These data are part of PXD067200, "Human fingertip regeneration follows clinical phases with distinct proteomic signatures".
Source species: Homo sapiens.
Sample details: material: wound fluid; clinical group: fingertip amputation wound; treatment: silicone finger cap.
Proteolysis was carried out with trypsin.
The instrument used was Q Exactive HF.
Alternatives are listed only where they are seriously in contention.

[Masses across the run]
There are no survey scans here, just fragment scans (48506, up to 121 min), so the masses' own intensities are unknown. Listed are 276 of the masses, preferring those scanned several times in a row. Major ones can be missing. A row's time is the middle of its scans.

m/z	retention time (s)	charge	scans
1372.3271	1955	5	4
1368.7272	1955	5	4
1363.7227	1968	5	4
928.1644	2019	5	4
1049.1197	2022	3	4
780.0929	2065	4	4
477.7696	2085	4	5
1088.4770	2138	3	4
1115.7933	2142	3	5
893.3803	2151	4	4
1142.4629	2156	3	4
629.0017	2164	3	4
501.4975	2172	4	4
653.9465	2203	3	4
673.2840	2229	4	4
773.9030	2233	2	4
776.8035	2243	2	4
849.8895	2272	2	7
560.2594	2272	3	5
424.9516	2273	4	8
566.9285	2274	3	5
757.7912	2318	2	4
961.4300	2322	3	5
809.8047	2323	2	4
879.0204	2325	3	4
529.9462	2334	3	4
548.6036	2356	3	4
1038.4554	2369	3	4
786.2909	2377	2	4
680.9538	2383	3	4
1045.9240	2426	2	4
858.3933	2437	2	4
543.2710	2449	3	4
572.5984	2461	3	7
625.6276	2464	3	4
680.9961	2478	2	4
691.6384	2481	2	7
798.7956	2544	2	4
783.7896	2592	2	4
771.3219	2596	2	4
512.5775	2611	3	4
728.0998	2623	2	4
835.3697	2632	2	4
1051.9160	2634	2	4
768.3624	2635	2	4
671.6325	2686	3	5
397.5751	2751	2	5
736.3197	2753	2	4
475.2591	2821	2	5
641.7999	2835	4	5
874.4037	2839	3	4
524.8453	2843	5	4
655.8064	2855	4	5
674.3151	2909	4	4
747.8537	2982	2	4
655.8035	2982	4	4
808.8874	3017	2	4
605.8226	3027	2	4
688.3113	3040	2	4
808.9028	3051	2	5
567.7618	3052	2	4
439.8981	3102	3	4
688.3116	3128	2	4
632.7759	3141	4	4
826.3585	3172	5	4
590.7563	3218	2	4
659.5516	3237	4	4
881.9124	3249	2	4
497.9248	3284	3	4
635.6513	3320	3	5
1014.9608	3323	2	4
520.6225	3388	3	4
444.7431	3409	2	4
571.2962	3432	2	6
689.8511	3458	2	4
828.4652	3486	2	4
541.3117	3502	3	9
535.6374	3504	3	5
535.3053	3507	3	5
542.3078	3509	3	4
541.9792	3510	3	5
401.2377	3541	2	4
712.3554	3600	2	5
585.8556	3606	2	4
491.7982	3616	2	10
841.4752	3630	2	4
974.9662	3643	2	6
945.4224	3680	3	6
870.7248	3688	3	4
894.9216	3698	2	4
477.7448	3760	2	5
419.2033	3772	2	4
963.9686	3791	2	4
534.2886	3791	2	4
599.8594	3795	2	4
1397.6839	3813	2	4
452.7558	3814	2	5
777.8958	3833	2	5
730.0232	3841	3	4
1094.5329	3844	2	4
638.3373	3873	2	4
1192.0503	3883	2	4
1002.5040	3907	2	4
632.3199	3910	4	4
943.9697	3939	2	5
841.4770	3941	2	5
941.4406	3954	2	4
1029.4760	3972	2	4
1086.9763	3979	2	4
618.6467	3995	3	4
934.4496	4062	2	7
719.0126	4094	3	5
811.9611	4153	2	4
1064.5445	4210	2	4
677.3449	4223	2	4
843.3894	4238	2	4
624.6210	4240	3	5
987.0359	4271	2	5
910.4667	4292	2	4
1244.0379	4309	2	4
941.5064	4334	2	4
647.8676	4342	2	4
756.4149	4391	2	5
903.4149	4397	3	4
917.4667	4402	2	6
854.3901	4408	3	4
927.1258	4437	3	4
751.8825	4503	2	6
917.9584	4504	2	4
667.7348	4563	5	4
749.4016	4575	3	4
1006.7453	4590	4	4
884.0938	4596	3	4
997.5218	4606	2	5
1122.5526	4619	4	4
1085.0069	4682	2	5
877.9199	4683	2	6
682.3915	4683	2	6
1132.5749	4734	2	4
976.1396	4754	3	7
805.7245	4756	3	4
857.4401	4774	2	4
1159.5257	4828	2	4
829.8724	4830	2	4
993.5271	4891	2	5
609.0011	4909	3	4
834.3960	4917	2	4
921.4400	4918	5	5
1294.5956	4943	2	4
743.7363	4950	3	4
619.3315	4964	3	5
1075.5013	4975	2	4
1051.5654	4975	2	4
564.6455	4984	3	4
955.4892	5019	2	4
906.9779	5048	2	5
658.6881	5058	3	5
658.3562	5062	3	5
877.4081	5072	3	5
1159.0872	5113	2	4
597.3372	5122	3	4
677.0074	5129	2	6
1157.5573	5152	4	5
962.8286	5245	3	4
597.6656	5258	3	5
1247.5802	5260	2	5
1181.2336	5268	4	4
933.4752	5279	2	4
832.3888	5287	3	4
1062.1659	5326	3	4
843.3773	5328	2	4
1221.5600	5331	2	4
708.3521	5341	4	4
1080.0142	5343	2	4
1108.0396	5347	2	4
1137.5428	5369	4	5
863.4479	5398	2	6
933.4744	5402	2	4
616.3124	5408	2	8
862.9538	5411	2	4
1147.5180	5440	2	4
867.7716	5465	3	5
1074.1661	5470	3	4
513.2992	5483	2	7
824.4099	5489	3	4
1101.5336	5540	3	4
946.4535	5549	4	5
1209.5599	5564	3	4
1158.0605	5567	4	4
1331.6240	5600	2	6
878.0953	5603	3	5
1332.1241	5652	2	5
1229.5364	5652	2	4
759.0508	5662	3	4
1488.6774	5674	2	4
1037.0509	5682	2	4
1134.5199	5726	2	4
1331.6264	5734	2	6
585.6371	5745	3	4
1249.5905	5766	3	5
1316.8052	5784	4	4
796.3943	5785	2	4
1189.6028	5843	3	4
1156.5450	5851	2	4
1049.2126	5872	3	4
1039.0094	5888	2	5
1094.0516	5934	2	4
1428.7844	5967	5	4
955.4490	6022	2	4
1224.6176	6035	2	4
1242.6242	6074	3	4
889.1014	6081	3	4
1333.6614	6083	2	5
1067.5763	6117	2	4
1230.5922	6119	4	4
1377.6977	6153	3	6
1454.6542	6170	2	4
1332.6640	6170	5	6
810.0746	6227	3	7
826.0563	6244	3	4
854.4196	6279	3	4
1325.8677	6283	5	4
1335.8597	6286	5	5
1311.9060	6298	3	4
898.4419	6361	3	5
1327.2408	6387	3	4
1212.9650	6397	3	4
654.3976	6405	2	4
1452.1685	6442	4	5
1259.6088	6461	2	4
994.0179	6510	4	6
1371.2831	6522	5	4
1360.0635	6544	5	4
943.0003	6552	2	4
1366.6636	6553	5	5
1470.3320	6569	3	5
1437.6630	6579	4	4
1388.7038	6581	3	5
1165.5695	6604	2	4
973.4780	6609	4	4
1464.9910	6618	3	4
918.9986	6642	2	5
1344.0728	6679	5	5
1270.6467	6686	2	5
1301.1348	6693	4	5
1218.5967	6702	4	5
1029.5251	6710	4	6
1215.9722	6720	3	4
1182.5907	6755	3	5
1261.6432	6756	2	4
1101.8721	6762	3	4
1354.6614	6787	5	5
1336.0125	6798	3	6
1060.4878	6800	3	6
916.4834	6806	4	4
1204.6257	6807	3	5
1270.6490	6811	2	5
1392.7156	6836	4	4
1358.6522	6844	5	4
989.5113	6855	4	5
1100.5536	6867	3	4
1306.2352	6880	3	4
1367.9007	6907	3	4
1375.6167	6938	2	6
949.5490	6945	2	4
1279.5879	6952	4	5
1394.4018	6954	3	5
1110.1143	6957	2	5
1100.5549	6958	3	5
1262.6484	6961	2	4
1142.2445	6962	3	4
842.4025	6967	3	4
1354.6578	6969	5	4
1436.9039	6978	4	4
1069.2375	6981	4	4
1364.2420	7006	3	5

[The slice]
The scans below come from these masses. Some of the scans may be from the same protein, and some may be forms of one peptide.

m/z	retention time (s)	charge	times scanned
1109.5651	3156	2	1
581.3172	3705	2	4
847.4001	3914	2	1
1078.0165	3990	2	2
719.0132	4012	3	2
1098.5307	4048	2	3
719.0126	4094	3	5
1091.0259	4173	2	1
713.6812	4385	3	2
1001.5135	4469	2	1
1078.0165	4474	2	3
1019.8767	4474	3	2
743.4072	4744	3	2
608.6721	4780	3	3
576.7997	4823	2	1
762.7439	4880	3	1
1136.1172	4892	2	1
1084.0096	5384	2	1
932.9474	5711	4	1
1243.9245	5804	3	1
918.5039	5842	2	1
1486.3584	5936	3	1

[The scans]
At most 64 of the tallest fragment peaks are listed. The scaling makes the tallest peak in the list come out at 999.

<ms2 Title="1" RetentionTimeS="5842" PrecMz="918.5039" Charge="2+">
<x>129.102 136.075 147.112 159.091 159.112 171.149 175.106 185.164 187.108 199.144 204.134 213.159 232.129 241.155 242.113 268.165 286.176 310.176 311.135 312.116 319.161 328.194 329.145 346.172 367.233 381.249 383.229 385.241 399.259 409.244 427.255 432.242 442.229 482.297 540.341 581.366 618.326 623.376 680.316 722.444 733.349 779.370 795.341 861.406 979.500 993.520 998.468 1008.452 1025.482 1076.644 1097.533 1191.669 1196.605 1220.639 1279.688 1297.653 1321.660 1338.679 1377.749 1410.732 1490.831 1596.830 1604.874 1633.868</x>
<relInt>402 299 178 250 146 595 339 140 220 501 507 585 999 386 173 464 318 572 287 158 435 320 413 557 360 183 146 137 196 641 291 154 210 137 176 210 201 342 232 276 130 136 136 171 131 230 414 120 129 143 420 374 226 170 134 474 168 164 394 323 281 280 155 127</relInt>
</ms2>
Identified fragments: -
Best hit: no confident match

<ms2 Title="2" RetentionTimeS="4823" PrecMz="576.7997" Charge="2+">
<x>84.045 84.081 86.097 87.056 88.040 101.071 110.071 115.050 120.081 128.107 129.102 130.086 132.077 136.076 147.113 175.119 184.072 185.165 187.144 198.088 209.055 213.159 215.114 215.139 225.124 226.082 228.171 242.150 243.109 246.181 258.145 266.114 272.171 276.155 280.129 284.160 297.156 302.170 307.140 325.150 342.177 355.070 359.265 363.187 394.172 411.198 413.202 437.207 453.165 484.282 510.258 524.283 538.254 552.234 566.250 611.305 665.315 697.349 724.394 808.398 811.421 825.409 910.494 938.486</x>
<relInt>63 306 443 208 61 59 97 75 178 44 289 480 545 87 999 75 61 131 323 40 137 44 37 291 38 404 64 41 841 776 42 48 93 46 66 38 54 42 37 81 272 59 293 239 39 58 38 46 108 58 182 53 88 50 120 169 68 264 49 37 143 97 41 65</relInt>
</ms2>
Identified fragments:
ion	m/z
y1	147.113
y2	246.181
y3	359.265
y4	510.258
y5	611.305
y6	724.394
y7	811.421
y8	910.494
b2	243.109
b3	342.177
y1-H2O	129.102
y1-NH3	130.086
y2-H2O	228.171
b2-NH3	226.082
b3-NH3	325.150
b4-H2O	411.198
b5-H2O	524.283
a1	87.056
a2	215.114
internal LV-CO	185.165
internal LT-CO	187.144
internal LV	213.159
internal LT	215.139
internal SLT-H2O	284.160
internal SLT	302.170
internal SLTC[Trioxidation]	453.165
imm(Q-NH3)	84.045
imm(K-NH3)	84.081
imm(L/I)	86.097
imm(Q)	101.071
Best hit: NQVSLTC[Trioxidation]LVK (confidence 90%)
Protein: Immunoglobulin gamma-1 heavy chain (P0DOX5) (or a close relative)

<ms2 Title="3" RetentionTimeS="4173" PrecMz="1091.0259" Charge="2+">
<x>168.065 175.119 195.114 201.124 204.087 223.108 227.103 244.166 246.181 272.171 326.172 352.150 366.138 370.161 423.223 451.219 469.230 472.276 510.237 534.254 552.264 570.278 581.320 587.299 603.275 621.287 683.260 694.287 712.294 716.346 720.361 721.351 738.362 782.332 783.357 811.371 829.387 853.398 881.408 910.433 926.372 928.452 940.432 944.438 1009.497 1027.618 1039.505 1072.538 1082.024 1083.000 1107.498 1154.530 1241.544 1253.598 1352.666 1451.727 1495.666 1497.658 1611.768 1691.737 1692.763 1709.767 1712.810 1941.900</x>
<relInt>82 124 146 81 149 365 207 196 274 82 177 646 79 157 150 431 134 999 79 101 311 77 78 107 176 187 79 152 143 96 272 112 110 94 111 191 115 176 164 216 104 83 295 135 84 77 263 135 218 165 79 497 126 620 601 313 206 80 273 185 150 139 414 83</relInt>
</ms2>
Identified fragments:
ion	m/z
y2	246.181
y4	472.276
y5	587.299
y6	716.346
y7	853.398
y8	940.432
y9	1039.505
y10	1154.530
y11	1253.598
y12	1352.666
y13	1451.727
y14	1611.768
y15	1712.810
b3	370.161
b4	469.230
b5	570.278
b8	928.452
b15	1709.767
b2-H2O	223.108
b3-H2O	352.150
b4-H2O	451.219
b5-H2O	552.264
b6-H2O	712.294
b7-H2O	811.371
b8-H2O	910.433
b9-H2O	1009.497
prec-H2O²⁺	1082.024
internal VT	201.124
internal PE	227.103
internal PEV	326.172
Best hit: [Acetyl]-TPEVTC[Carbamidomethyl]VVVDVSHEDPEVK (confidence 45%)
Protein: Immunoglobulin gamma-1 heavy chain (P0DOX5) (or a close relative), if the peptide is right

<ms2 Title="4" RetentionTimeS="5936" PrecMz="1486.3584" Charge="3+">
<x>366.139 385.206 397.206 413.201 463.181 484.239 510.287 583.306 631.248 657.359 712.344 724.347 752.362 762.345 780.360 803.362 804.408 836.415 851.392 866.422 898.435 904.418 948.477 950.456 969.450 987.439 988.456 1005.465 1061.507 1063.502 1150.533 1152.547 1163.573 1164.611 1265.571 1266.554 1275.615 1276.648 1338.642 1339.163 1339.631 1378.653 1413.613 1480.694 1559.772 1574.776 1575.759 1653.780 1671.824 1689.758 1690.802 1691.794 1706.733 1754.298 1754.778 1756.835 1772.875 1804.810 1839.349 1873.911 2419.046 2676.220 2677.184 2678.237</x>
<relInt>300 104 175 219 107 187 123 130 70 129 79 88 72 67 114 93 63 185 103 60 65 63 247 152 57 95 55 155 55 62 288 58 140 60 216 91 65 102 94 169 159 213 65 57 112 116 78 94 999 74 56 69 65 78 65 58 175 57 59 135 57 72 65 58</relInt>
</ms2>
Identified fragments:
ion	m/z
y3	397.206
y4	510.287
y5	657.359
y8	948.477
y9	1063.502
y10	1150.533
y12	1378.653
y14	1574.776
y15	1671.824
y15²⁺	836.415
y16	1772.875
y17	1873.911
y23²⁺	1339.163
y29²⁺	1689.758
y30²⁺	1754.298
y32²⁺	1839.349
b7	780.360
b8	851.392
b9	950.456
b11	1265.571
b7-H2O	762.345
b10-H2O	1061.507
a7	752.362
prec-NH3³⁺	1480.694
internal PSDI	413.201
internal YPSD	463.181
internal PSDIA	484.239
internal PSDIAV	583.306
Best hit: GFYPSDIAVEWESNGQPENNYK[Carboxymethyl]TTPPVLDSDGSFFLYSK (confidence 30%)
Protein: Immunoglobulin gamma-1 heavy chain (P0DOX5) (or a close relative), if the peptide is right

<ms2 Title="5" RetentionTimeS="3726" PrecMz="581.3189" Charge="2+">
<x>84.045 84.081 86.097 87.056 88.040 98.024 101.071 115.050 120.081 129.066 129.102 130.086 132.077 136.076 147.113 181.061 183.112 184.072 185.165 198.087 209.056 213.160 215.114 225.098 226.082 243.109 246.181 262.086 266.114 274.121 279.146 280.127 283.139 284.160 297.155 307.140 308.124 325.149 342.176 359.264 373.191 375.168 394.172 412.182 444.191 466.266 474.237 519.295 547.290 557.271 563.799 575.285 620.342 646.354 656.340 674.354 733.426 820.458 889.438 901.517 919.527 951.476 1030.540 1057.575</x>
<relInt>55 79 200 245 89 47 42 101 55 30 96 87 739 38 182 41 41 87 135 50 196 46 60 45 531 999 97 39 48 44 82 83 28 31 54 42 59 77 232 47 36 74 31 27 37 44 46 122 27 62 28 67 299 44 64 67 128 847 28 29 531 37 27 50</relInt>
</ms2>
Compared with scan 2, this peptide measures about 9.04 Da heavier. Shared peaks include scan 2's b2, b3, y1, y2 and y3. Shifted by that mass: that scan's y4 to 519.295, y5 to 620.342, y6 to 733.426, y7 to 820.458, y8 to 919.527.
Identified fragments:
ion	m/z
y1	147.113
y2	246.181
y3	359.264
y4	519.295
y5	620.342
y6	733.426
y7	820.458
y8	919.527
b2	243.109
b3	342.176
y1-H2O	129.102
y1-NH3	130.086
y8-H2O	901.517
b2-H2O	225.098
b2-NH3	226.082
b3-NH3	325.149
b4-NH3	412.182
a1	87.056
a2	215.114
internal LV-CO	185.165
internal LV	213.160
internal TC[Carbamidomethyl]	262.086
internal C[Carbamidomethyl]L	274.121
internal C[Carbamidomethyl]LV	373.191
internal LTC[Carbamidomethyl]	375.168
internal TC[Carbamidomethyl]LV	474.237
imm(Q-NH3)	84.045
imm(K-NH3)	84.081
imm(L/I)	86.097
imm(Q)	101.071
Best hit: NQVSLTC[Carbamidomethyl]LVK (confidence 99%)
Protein: Immunoglobulin gamma-1 heavy chain (P0DOX5) (or a close relative)

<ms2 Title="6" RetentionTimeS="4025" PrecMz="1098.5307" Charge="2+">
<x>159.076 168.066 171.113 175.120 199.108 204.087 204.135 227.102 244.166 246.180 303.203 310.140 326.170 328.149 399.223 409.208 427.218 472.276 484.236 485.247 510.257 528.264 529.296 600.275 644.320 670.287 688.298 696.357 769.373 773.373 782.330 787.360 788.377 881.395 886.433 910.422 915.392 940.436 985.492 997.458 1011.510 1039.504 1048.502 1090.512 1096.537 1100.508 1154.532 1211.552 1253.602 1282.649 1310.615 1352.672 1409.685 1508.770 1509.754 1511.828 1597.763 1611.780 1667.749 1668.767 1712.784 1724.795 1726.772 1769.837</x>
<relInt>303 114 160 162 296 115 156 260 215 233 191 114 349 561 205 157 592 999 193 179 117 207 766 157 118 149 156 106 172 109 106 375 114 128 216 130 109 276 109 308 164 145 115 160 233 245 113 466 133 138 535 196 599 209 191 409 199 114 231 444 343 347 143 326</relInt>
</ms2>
Identified fragments:
ion	m/z
y1	204.135
y2	303.203
y4	529.296
y5	644.320
y6	773.373
y7	910.422
y8	997.458
y9	1096.537
y10	1211.552
y11	1310.615
y12	1409.685
y13	1508.770
y14	1668.767
y15	1769.837
b2	199.108
b3	328.149
b4	427.218
b5	528.264
b6	688.298
b7	787.360
b8	886.433
b9	985.492
b10	1100.508
b15	1667.749
y18-NH3²⁺	1039.504
b3-H2O	310.140
b4-H2O	409.208
b5-H2O	510.257
b6-H2O	670.287
a2	171.113
a4	399.223
internal PE	227.102
internal PEV	326.170
Best hit: TPEVTC[Carbamidomethyl]VVVDVSHEDPEVK[Carbamidomethyl] (confidence 60%); else TPEVTC[Carbamidomethyl]VVVDVSHEDPE[Carbamidomethyl]VK (confidence 10%)
The site of the modification is ambiguous.
Protein: Immunoglobulin gamma-1 heavy chain (P0DOX5) (or a close relative), if the peptide is right

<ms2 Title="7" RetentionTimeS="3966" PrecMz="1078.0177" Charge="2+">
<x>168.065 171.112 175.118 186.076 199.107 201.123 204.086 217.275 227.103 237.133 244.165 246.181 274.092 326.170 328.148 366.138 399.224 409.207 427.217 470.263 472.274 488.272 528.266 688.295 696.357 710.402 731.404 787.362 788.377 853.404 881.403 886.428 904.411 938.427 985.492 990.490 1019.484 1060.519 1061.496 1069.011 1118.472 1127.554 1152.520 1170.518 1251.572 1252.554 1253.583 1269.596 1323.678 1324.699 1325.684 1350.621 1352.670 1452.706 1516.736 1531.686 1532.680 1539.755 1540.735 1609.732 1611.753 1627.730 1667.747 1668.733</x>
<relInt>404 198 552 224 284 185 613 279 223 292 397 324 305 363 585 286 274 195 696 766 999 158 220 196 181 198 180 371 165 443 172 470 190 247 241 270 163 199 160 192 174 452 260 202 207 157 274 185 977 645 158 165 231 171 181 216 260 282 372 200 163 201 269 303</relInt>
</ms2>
Identified fragments:
ion	m/z
y2	246.181
y4	488.272
y10	1170.518
y11	1269.596
b2	199.107
b3	328.148
b4	427.217
b5	528.266
b6	688.295
b7	787.362
b8	886.428
b9	985.492
b15	1667.747
y4-H2O	470.263
y8-H2O	938.427
y10-H2O	1152.520
y11-H2O	1251.572
y11-NH3	1252.554
y14-H2O	1609.732
b4-H2O	409.207
a2	171.112
a4	399.224
prec-H2O²⁺	1069.011
internal PEV	326.170
Best hit: TPEVTC[Carbamidomethyl]VVVDVSHEDP[Oxidation]EVK (confidence 20%); else TPEVTC[Carbamidomethyl]VVVDVSH[Oxidation]EDPEVK (confidence 15%)
The site of the modification is ambiguous.
Protein: Immunoglobulin gamma-1 heavy chain (P0DOX5) (or a close relative), if the peptide is right

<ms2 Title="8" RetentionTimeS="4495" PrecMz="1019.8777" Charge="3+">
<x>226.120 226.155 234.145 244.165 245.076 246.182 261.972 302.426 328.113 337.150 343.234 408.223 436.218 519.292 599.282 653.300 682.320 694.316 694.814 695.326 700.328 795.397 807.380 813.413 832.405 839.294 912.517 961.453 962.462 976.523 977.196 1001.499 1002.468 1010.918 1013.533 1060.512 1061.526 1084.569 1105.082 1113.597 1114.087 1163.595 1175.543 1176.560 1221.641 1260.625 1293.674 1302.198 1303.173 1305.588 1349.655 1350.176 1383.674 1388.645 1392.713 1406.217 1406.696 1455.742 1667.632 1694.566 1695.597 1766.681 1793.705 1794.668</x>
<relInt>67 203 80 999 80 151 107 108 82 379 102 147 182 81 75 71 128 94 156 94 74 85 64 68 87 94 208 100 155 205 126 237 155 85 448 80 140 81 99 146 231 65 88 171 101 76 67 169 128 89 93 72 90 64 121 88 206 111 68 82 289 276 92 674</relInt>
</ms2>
Identified fragments: -
Best hit: unidentified

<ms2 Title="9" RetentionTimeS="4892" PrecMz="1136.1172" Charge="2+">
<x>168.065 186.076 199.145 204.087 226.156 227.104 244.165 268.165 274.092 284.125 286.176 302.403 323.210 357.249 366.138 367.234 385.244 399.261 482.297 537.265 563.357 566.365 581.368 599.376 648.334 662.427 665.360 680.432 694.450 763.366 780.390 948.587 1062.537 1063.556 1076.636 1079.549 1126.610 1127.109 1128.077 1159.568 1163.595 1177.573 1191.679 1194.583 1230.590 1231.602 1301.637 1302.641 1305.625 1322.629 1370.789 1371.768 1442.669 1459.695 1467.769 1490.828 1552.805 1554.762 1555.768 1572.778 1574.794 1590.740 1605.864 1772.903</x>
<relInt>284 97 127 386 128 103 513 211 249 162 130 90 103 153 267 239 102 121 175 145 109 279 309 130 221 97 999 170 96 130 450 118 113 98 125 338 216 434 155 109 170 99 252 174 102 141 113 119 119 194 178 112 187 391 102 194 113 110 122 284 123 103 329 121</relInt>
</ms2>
Identified fragments:
ion	m/z
b2	199.145
b3	286.176
b4	385.244
b6	599.376
b9	948.587
b10	1076.636
b11	1191.679
b13	1490.828
y6-H2O	763.366
y8-H2O	1062.537
y9-H2O	1177.573
y10-H2O	1305.625
y11-H2O	1442.669
y12-H2O	1555.768
b3-H2O	268.165
b4-H2O	367.234
b6-H2O	581.368
b7-H2O	680.432
a4	357.249
prec-H2O²⁺	1127.109
internal VSVL	399.261
Best hit: VVSVLTVLHQDWLNGK[Carbamyl]EYK (confidence 30%); else VVSVLTVLHQDWLNGKEYK[Carbamyl] (confidence 5%)
The site of the modification is ambiguous.
Protein: Immunoglobulin gamma-1 heavy chain (P0DOX5) (or a close relative), if the peptide is right

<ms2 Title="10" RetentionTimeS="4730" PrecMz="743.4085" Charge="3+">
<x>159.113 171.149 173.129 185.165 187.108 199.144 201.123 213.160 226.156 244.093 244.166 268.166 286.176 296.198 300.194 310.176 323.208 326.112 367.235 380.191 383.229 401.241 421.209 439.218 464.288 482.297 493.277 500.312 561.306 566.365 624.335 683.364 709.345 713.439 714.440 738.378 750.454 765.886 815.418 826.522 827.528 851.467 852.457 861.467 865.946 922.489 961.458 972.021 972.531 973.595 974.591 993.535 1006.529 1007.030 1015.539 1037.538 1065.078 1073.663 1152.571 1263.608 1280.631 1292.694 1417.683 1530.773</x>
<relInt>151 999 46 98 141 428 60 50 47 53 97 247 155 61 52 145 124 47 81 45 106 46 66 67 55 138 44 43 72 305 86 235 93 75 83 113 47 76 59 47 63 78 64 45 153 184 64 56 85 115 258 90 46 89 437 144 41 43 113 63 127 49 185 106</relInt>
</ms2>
Identified fragments:
ion	m/z
y2	310.176
y3	439.218
y5	624.335
y6	738.378
y7	851.467
y8	1037.538
y9	1152.571
y10	1280.631
y11	1417.683
y11²⁺	709.345
y12	1530.773
y12²⁺	765.886
y13²⁺	815.418
y14²⁺	865.946
y15²⁺	922.489
y16²⁺	972.021
y17²⁺	1015.539
y18²⁺	1065.078
b2	199.144
b3	286.176
y3-H2O	421.209
y10-NH3	1263.608
y17-H2O²⁺	1006.529
y17-NH3²⁺	1007.030
b3-H2O	268.166
b4-H2O	367.235
a2	171.149
internal VS-CO	159.113
internal TV-CO	173.129
internal VL-CO	185.165
internal VS	187.108
internal TV	201.123
internal VL	213.160
internal QD	244.093
internal SVL	300.194
internal SVLT	401.241
y16²⁺ M+1	972.531
Best hit: VVSVLTVLHQDWLNGKEYK (confidence 99%)
Protein: Immunoglobulin gamma-1 heavy chain (P0DOX5) (or a close relative)

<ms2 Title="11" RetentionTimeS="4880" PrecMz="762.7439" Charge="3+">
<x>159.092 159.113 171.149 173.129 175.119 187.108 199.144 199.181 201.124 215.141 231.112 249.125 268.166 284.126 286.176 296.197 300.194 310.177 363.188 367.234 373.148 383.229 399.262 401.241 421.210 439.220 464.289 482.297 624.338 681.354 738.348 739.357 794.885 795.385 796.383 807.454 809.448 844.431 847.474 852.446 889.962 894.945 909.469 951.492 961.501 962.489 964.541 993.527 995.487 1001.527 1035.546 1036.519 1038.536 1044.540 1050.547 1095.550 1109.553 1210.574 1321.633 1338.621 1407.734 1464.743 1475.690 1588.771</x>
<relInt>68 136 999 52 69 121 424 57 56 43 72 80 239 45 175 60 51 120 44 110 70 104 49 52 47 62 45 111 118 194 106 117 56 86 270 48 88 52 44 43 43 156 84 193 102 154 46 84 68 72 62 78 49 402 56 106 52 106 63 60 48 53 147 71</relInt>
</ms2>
Against scan 10, this peptide measures about 58.01 Da heavier. The peaks in common include scan 10's b2, b3, y2 and y3. Shifted by that mass: that scan's y6 to 796.383, y7 to 909.469, y8 to 1095.550, y9 to 1210.574, y10 to 1338.621.
Identified fragments:
ion	m/z
y2	310.177
y3	439.220
y6	796.383
y7	909.469
y8	1095.550
y9	1210.574
y10	1338.621
y11	1475.690
y11²⁺	738.348
y12	1588.771
y12²⁺	794.885
y13²⁺	844.431
y14²⁺	894.945
y15²⁺	951.492
y17²⁺	1044.540
b2	199.144
b3	286.176
y3-H2O	421.210
y17-H2O²⁺	1035.546
b3-H2O	268.166
b4-H2O	367.234
a2	171.149
internal VS-CO	159.113
internal TV-CO	173.129
internal VS	187.108
internal TV	201.124
internal LT	215.141
internal SVL	300.194
internal VSVL	399.262
internal SVLT	401.241
imm(W)	159.092
y12²⁺ M+1	795.385
Best hit: VVSVLTVLHQDWLNGK[Carboxymethyl]EYK (confidence 55%)
Protein: Immunoglobulin gamma-1 heavy chain (P0DOX5) (or a close relative), if the peptide is right

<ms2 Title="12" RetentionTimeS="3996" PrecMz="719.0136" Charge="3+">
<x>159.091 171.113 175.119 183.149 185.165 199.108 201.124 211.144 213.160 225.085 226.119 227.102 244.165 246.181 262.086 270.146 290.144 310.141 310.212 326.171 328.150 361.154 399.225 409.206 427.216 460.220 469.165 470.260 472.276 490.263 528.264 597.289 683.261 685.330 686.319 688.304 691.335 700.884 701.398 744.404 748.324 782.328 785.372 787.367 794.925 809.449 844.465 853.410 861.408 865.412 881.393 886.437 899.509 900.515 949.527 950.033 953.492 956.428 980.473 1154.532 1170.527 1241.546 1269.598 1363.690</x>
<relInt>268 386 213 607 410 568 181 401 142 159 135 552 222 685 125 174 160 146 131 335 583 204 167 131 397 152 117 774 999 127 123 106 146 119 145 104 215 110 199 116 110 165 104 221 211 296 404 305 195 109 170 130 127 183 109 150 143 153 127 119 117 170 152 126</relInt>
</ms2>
Identified fragments:
ion	m/z
y2	246.181
y4	472.276
y8	956.428
y10	1170.527
y11	1269.598
y18³⁺	685.330
b2	199.108
b3	328.150
b4	427.216
b5	528.264
b6	688.304
b7	787.367
b8	886.437
b3-H2O	310.141
b4-H2O	409.206
a2	171.113
a4	399.225
internal PEV	326.171
internal VTC[Carbamidomethyl]	361.154
internal VTC[Carbamidomethyl]V	460.220
internal PEVTC[Carbamidomethyl]V	686.319
Best hit: TPEVTC[Carbamidomethyl]VVVDVSH[Oxidation]EDPEVK (confidence 50%)
Protein: Immunoglobulin gamma-1 heavy chain (P0DOX5) (or a close relative), if the peptide is right

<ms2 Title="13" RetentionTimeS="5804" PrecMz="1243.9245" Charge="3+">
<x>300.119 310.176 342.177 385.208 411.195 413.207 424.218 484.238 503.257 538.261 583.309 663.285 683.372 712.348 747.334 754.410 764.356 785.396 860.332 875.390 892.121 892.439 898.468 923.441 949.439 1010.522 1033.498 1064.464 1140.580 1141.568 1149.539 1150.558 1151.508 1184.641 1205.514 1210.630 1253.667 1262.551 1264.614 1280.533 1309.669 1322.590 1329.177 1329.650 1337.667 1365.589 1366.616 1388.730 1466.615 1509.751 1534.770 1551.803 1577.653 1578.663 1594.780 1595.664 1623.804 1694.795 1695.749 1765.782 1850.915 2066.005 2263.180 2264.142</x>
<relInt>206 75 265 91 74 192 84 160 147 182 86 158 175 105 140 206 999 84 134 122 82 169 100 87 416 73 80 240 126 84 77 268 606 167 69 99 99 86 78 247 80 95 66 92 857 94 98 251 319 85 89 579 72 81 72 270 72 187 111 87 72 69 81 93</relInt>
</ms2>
Identified fragments: -
Best hit: none found

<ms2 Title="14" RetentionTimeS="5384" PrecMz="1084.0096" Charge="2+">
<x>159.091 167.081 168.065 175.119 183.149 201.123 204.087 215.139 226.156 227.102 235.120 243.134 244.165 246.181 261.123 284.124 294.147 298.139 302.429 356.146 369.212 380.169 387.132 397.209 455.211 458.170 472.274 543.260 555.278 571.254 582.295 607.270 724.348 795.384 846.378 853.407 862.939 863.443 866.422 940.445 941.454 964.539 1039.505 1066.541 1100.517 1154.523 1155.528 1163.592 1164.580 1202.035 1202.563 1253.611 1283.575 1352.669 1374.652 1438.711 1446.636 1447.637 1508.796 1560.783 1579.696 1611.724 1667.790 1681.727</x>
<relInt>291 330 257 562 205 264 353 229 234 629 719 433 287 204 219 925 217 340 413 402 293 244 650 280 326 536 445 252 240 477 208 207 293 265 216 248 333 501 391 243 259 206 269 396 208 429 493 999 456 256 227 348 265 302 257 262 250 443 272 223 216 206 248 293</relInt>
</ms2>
Identified fragments:
ion	m/z
y2	246.181
y4	472.274
y7	853.407
y8	940.445
y9	1039.505
y10	1154.523
y11	1253.611
y12	1352.669
b2	227.102
b3	356.146
b4	455.211
y8 M+1	941.454
y10 M+1	1155.528
Best hit: [Formyl]-TPEVTC[Carbamidomethyl]VVVDVSHEDPEVK (confidence 70%); else T[Formyl]PEVTC[Carbamidomethyl]VVVDVSHEDPEVK (confidence 15%)
The site of the modification is ambiguous.
Protein: Immunoglobulin gamma-1 heavy chain (P0DOX5) (or a close relative)

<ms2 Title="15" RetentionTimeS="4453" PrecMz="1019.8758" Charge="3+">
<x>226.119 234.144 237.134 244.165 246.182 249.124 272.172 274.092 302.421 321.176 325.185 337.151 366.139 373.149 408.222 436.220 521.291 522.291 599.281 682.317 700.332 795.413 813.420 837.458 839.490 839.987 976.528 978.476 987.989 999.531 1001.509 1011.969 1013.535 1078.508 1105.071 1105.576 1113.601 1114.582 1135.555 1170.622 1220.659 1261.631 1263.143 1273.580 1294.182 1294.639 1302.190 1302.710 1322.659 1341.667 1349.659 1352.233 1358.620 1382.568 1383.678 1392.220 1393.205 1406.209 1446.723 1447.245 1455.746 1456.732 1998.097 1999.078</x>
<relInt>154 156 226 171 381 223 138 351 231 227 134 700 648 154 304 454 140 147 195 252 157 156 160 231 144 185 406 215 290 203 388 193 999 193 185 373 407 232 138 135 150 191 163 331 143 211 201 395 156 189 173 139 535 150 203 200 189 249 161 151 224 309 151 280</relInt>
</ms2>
Identified fragments:
ion	m/z
y20²⁺	1170.622
y22²⁺	1302.710
y23²⁺	1352.233
b12	1383.678
b14²⁺	813.420
y19-H2O²⁺	1105.071
y19-NH3²⁺	1105.576
y22-NH3²⁺	1294.182
y25-H2O²⁺	1455.746
b3-H2O	337.151
b4-H2O	436.220
b5-H2O	599.281
b6-H2O	700.332
internal PPSRDE	682.317
Best hit: EPQVYTLPPSRDELTKNQVSLTC[Carbamidomethyl]LVK[Acetyl] (confidence 30%); else EPQVYTLPPSRDELTK[Acetyl]NQVSLTC[Carbamidomethyl]LVK (confidence 5%)
The site of the modification is ambiguous.
Protein: Immunoglobulin gamma-1 heavy chain (P0DOX5) (or a close relative), if the peptide is right

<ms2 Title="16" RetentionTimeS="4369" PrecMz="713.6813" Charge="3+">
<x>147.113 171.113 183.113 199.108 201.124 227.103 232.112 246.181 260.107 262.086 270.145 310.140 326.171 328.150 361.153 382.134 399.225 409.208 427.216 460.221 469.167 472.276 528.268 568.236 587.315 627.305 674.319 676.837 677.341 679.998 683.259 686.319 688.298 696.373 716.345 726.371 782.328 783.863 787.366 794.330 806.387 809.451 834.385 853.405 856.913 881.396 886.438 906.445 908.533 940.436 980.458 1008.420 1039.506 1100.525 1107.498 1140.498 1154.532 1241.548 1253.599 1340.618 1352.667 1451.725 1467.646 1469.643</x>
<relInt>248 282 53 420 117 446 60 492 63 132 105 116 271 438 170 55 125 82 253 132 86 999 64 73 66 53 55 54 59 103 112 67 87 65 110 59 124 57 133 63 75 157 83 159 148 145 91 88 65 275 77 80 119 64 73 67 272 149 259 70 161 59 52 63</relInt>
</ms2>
Identified fragments:
ion	m/z
y1	147.113
y2	246.181
y4	472.276
y6	716.345
y7	853.405
y8	940.436
y9	1039.506
y10	1154.532
y11	1253.599
y11²⁺	627.305
y12	1352.667
y12²⁺	676.837
y13	1451.725
y13²⁺	726.371
y14²⁺	806.387
y15²⁺	856.913
y16²⁺	906.445
y18³⁺	679.998
b2	199.108
b3	328.150
b4	427.216
b5	528.268
b6	688.298
b7	787.366
b8	886.438
b10	1100.525
b15²⁺	834.385
b3-H2O	310.140
b4-H2O	409.208
a2	171.113
a4	399.225
internal VT-H2O	183.113
internal VT	201.124
internal PE	227.103
internal C[Carbamidomethyl]V-CO	232.112
internal C[Carbamidomethyl]V	260.107
internal TC[Carbamidomethyl]	262.086
internal PEV	326.171
internal VTC[Carbamidomethyl]	361.153
internal HED	382.134
internal VTC[Carbamidomethyl]V	460.221
internal SHED	469.167
internal PEVTC[Carbamidomethyl]V	686.319
y12²⁺ M+1	677.341
Best hit: TPEVTC[Carbamidomethyl]VVVDVSHEDPEVK (confidence 99%)
Protein: Immunoglobulin gamma-1 heavy chain (P0DOX5) (or a close relative)

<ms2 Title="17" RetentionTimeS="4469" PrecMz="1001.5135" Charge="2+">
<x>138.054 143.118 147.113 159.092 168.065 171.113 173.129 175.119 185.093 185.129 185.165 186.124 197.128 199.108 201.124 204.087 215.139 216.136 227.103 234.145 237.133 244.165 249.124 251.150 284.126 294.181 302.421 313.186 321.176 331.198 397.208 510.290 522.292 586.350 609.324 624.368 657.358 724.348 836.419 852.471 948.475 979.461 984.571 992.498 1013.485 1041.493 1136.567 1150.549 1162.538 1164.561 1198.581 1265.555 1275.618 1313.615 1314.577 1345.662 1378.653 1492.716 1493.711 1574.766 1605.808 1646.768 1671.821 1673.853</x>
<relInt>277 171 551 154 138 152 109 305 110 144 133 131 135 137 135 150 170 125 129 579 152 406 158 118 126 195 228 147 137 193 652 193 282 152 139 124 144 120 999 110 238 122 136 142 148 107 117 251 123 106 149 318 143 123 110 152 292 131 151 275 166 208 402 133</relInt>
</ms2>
Identified fragments:
ion	m/z
y1	147.113
y2	234.145
y3	397.208
y4	510.290
y5	657.358
y8	948.475
y10	1150.549
y11	1265.555
y12	1378.653
y14	1574.766
y15	1671.821
y15²⁺	836.419
b3	331.198
b6	624.368
b8	852.471
b12	1198.581
b13	1345.662
b14	1492.716
b15	1605.808
y2-H2O	216.136
b3-H2O	313.186
prec-H2O²⁺	992.498
internal TP-CO	171.113
internal PV	197.128
internal TP	199.108
internal PPV	294.181
internal PPVLD	522.292
internal PPVLDS	609.324
b14 M+1	1493.711
Best hit: KTTPPVLDSDGSFFLYSK (confidence 99%)
Protein: Immunoglobulin gamma-1 heavy chain (P0DOX5) (or a close relative)

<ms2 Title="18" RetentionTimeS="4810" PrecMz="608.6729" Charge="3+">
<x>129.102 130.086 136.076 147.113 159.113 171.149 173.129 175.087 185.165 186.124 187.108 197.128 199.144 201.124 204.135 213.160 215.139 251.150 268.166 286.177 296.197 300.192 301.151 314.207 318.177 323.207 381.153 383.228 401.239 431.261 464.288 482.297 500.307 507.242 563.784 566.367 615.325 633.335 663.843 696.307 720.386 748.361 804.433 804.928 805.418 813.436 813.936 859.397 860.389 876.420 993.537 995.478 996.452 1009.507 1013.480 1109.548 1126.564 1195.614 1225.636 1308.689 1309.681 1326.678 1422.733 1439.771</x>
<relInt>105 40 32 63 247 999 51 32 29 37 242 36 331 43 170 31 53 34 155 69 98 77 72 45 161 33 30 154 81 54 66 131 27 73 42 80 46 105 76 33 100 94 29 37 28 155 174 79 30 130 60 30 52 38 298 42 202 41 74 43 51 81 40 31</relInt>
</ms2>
Relative to scan 10, the neutral mass is about 404.21 Da lighter. Shared peaks include that scan's b2 and b3. Moved by the same mass, divided by the ion's charge: scan 10's y8 to 633.335 (y5 here), y9 to 748.361 (y6 here), y10 to 876.420 (y7 here), y11 to 1013.480 (y8 here), y11²⁺ to 507.242 (y8²⁺ here).
Identified fragments:
ion	m/z
y1	147.113
y2	204.135
y3	318.177
y4	431.261
y5	633.335
y6	748.361
y7	876.420
y8	1013.480
y8²⁺	507.242
y9	1126.564
y9²⁺	563.784
y10	1225.636
y11	1326.678
y11²⁺	663.843
y12	1439.771
y12²⁺	720.386
y14²⁺	813.436
b2	199.144
b3	286.177
y1-H2O	129.102
y1-NH3	130.086
y2-H2O	186.124
y2-NH3	187.108
y3-NH3	301.151
y7-NH3	859.397
y8-H2O	995.478
y8-NH3	996.452
y9-NH3	1109.548
y12-NH3	1422.733
y14-H2O²⁺	804.433
y14-NH3²⁺	804.928
b3-H2O	268.166
a2	171.149
internal TV-CO	173.129
internal VL-CO	185.165
internal LT-H2O	197.128
internal TV	201.124
internal VL	213.160
internal LT	215.139
internal LH	251.150
internal VLT-H2O	296.197
internal SVL	300.192
internal VLT	314.207
internal HQD	381.153
internal SVLT	401.239
y14²⁺ M+1	813.936
Best hit: VVSVLTVLHQDW[Oxidation]LNGK (confidence 90%)
Protein: Immunoglobulin gamma-1 heavy chain (P0DOX5) (or a close relative)

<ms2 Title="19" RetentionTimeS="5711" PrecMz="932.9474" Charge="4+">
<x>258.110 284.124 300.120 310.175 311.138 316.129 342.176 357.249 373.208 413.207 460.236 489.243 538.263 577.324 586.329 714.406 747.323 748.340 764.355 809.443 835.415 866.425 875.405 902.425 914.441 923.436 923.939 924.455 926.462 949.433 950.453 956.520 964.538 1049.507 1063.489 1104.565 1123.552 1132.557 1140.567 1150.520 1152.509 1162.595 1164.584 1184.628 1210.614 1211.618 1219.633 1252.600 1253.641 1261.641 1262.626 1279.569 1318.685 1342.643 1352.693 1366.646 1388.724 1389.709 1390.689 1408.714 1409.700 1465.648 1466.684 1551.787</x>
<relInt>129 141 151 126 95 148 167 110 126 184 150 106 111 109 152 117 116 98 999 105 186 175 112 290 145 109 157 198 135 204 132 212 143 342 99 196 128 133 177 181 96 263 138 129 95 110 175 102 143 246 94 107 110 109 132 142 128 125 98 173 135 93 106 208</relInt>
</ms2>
Identified fragments:
ion	m/z
y2	310.175
y4	538.263
y6	764.355
y8	949.433
y9	1063.489
y10	1150.520
y11	1279.569
y12	1465.648
b3	342.176
b12	1389.709
b16²⁺	926.462
b20²⁺	1132.557
b24²⁺	1390.689
y6-NH3	747.323
y7-NH3	875.405
b20-H2O²⁺	1123.552
internal PSD	300.120
internal PSDI	413.207
Best hit: NQVSLTC[Carbamidomethyl]LVK[Acetyl]GFYPSDIAVEWESNGQPENNYK (confidence 20%); else [Acetyl]-NQVSLTC[Carbamidomethyl]LVKGFYPSDIAVEWESNGQPENNYK (confidence 15%)
The site of the modification is ambiguous.
Protein: Immunoglobulin gamma-1 heavy chain (P0DOX5) (or a close relative), if the peptide is right

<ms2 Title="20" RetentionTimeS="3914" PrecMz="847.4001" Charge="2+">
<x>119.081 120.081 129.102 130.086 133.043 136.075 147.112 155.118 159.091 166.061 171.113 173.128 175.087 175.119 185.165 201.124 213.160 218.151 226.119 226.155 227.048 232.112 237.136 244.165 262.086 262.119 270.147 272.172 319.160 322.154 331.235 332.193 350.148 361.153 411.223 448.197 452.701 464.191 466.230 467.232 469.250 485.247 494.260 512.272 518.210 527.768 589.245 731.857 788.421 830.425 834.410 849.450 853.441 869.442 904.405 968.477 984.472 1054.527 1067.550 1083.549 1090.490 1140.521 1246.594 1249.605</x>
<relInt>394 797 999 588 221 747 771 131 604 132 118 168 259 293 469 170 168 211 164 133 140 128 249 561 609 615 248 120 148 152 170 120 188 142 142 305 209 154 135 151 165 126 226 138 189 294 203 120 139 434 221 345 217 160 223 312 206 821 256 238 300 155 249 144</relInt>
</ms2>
Identified fragments:
ion	m/z
y1	147.112
y2	218.151
y3	332.193
y4	485.247
y8	869.442
y9	984.472
y10	1083.549
y11	1246.594
b2	262.119
b3	448.197
y1-H2O	129.102
y1-NH3	130.086
y2-NH3	201.124
y4-H2O	467.232
internal NWY	464.191
imm(F)	120.081
imm(Y)	136.075
imm(W)	159.091
Best hit: FNWYVDGVEVH[Oxidation]NAK (confidence 65%)
Protein: Immunoglobulin gamma-1 heavy chain (P0DOX5) (or a close relative), if the peptide is right

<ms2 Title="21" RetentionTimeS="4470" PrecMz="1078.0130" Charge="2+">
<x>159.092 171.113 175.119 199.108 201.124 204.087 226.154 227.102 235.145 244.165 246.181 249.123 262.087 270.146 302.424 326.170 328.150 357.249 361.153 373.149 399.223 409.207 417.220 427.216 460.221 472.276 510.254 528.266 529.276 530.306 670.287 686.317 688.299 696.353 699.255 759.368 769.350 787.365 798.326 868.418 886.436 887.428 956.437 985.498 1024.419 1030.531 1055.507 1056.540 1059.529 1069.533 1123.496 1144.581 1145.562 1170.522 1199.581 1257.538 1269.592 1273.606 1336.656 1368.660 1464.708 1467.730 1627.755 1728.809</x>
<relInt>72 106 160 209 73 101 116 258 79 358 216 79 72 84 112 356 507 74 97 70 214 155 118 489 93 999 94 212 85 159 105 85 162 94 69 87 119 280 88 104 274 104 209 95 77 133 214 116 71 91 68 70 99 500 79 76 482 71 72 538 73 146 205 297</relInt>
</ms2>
Relative to scan 16, the neutral mass is about 15.99 Da heavier. The peaks in common include scan 16's b3, b4, b5, b6, b7, b8, y2 and y4. Moved by the same mass: that scan's y8 to 956.437, y9 to 1055.507, y10 to 1170.522, y11 to 1269.592, y12 to 1368.660.
Identified fragments:
ion	m/z
y2	246.181
y4	472.276
y8	956.437
y9	1055.507
y10	1170.522
y11	1269.592
y12	1368.660
y13	1467.730
y14	1627.755
y15	1728.809
b2	199.108
b3	328.150
b4	427.216
b5	528.266
b6	688.299
b7	787.365
b8	886.436
b9	985.498
b11	1199.581
b4-H2O	409.207
b5-H2O	510.254
b6-H2O	670.287
b7-H2O	769.350
b8-H2O	868.418
a2	171.113
a4	399.223
a7	759.368
internal VT	201.124
internal PE	227.102
internal TC[Carbamidomethyl]	262.087
internal PEV	326.170
internal VTC[Carbamidomethyl]	361.153
internal VTC[Carbamidomethyl]V	460.221
internal PEVTC[Carbamidomethyl]V	686.317
Best hit: TPEVTC[Carbamidomethyl]VVVDVSH[Oxidation]EDPEVK (confidence 70%)
Protein: Immunoglobulin gamma-1 heavy chain (P0DOX5) (or a close relative), if the peptide is right

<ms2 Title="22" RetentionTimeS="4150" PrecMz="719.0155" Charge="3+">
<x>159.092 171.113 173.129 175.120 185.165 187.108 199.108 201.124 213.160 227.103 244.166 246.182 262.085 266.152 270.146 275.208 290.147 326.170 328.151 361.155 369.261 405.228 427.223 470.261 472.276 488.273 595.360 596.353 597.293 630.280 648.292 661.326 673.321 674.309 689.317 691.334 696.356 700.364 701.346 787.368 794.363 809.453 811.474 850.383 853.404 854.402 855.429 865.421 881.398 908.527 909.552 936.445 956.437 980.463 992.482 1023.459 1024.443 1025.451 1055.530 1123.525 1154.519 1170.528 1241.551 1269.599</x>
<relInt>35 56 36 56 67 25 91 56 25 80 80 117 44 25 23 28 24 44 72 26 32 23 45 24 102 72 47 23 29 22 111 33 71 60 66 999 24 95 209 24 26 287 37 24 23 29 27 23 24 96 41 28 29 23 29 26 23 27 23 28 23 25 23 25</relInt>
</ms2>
Identified fragments:
ion	m/z
y2	246.182
y4	488.273
y8	956.437
y10	1170.528
y11	1269.599
b2	199.108
b3	328.151
b4	427.223
b7	787.368
y4-H2O	470.261
a2	171.113
Best hit: TPEVTC[Carbamidomethyl]VVVDVSHEDP[Oxidation]EVK (confidence 25%)
Protein: Immunoglobulin gamma-1 heavy chain (P0DOX5) (or a close relative), if the peptide is right

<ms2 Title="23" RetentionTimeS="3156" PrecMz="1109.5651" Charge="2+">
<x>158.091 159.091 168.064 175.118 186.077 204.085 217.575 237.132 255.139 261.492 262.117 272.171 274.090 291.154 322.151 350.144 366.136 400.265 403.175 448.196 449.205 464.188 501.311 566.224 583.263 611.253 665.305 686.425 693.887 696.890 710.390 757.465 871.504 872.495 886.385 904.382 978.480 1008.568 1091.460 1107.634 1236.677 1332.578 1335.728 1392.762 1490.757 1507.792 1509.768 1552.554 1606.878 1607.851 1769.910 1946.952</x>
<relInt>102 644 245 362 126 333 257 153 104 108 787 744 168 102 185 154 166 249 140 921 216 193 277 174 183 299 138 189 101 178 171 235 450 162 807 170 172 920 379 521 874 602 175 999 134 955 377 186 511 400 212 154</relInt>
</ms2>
Identified fragments:
ion	m/z
y1	175.118
y2	272.171
y3	400.265
y4	501.311
y7	872.495
y14	1607.851
b2	262.117
b3	448.196
b4	611.253
b16	1946.952
y1-NH3	158.091
y13-H2O	1490.757
b11-NH3²⁺	665.305
a4	583.263
internal NWY	464.188
imm(W)	159.091
Best hit: FNWYVDGVEVHNAK[Carboxymethyl]TKPR (confidence 35%)
Protein: Immunoglobulin gamma-1 heavy chain (P0DOX5) (or a close relative), if the peptide is right

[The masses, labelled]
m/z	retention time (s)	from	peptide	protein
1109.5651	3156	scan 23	FNWYVDGVEVHNAK[Carboxymethyl]TKPR (only a guess)	Immunoglobulin gamma-1 heavy chain (P0DOX5) (or a close relative), if the peptide is right
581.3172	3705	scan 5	NQVSLTC[Carbamidomethyl]LVK	Immunoglobulin gamma-1 heavy chain (P0DOX5) (or a close relative)
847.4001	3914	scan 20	FNWYVDGVEVH[Oxidation]NAK (uncertain)	Immunoglobulin gamma-1 heavy chain (P0DOX5) (or a close relative), if the peptide is right
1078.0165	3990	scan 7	TPEVTC[Carbamidomethyl]VVVDVSHEDP[Oxidation]EVK (only a guess)	Immunoglobulin gamma-1 heavy chain (P0DOX5) (or a close relative), if the peptide is right
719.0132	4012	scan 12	TPEVTC[Carbamidomethyl]VVVDVSH[Oxidation]EDPEVK (uncertain)	Immunoglobulin gamma-1 heavy chain (P0DOX5) (or a close relative), if the peptide is right
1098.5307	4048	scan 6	TPEVTC[Carbamidomethyl]VVVDVSHEDPEVK[Carbamidomethyl] (uncertain)	Immunoglobulin gamma-1 heavy chain (P0DOX5) (or a close relative), if the peptide is right
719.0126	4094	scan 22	TPEVTC[Carbamidomethyl]VVVDVSHEDP[Oxidation]EVK (only a guess)	Immunoglobulin gamma-1 heavy chain (P0DOX5) (or a close relative), if the peptide is right
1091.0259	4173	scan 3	[Acetyl]-TPEVTC[Carbamidomethyl]VVVDVSHEDPEVK (only a guess)	Immunoglobulin gamma-1 heavy chain (P0DOX5) (or a close relative), if the peptide is right
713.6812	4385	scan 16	TPEVTC[Carbamidomethyl]VVVDVSHEDPEVK	Immunoglobulin gamma-1 heavy chain (P0DOX5) (or a close relative)
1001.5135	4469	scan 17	KTTPPVLDSDGSFFLYSK	Immunoglobulin gamma-1 heavy chain (P0DOX5) (or a close relative)
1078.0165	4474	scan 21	TPEVTC[Carbamidomethyl]VVVDVSH[Oxidation]EDPEVK (uncertain)	Immunoglobulin gamma-1 heavy chain (P0DOX5) (or a close relative), if the peptide is right
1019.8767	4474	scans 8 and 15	EPQVYTLPPSRDELTKNQVSLTC[Carbamidomethyl]LVK[Acetyl] (only a guess)	Immunoglobulin gamma-1 heavy chain (P0DOX5) (or a close relative), if the peptide is right
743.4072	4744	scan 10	VVSVLTVLHQDWLNGKEYK	Immunoglobulin gamma-1 heavy chain (P0DOX5) (or a close relative)
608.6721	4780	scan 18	VVSVLTVLHQDW[Oxidation]LNGK	Immunoglobulin gamma-1 heavy chain (P0DOX5) (or a close relative)
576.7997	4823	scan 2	NQVSLTC[Trioxidation]LVK	Immunoglobulin gamma-1 heavy chain (P0DOX5) (or a close relative)
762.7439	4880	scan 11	VVSVLTVLHQDWLNGK[Carboxymethyl]EYK (uncertain)	Immunoglobulin gamma-1 heavy chain (P0DOX5) (or a close relative), if the peptide is right
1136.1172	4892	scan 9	VVSVLTVLHQDWLNGK[Carbamyl]EYK (only a guess)	Immunoglobulin gamma-1 heavy chain (P0DOX5) (or a close relative), if the peptide is right
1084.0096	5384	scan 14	[Formyl]-TPEVTC[Carbamidomethyl]VVVDVSHEDPEVK (site uncertain)	Immunoglobulin gamma-1 heavy chain (P0DOX5) (or a close relative)
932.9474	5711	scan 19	NQVSLTC[Carbamidomethyl]LVK[Acetyl]GFYPSDIAVEWESNGQPENNYK (only a guess)	Immunoglobulin gamma-1 heavy chain (P0DOX5) (or a close relative), if the peptide is right
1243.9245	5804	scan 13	unknown	-
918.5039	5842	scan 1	unknown	-
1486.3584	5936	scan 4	GFYPSDIAVEWESNGQPENNYK[Carboxymethyl]TTPPVLDSDGSFFLYSK (only a guess)	Immunoglobulin gamma-1 heavy chain (P0DOX5) (or a close relative), if the peptide is right

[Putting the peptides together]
- Scans 2, 5, 10, 14, 16, 17 and 18: 5 peptides of Immunoglobulin gamma-1 heavy chain (P0DOX5). These scans cover residues 258-276, 304-322, 363-372 and 394-411 of its 449 residues. Each could also come from a close relative. Scans 3, 4, 6, 7, 9, 11, 12, 15, 19, 20, 21, 22 and 23 may belong here too.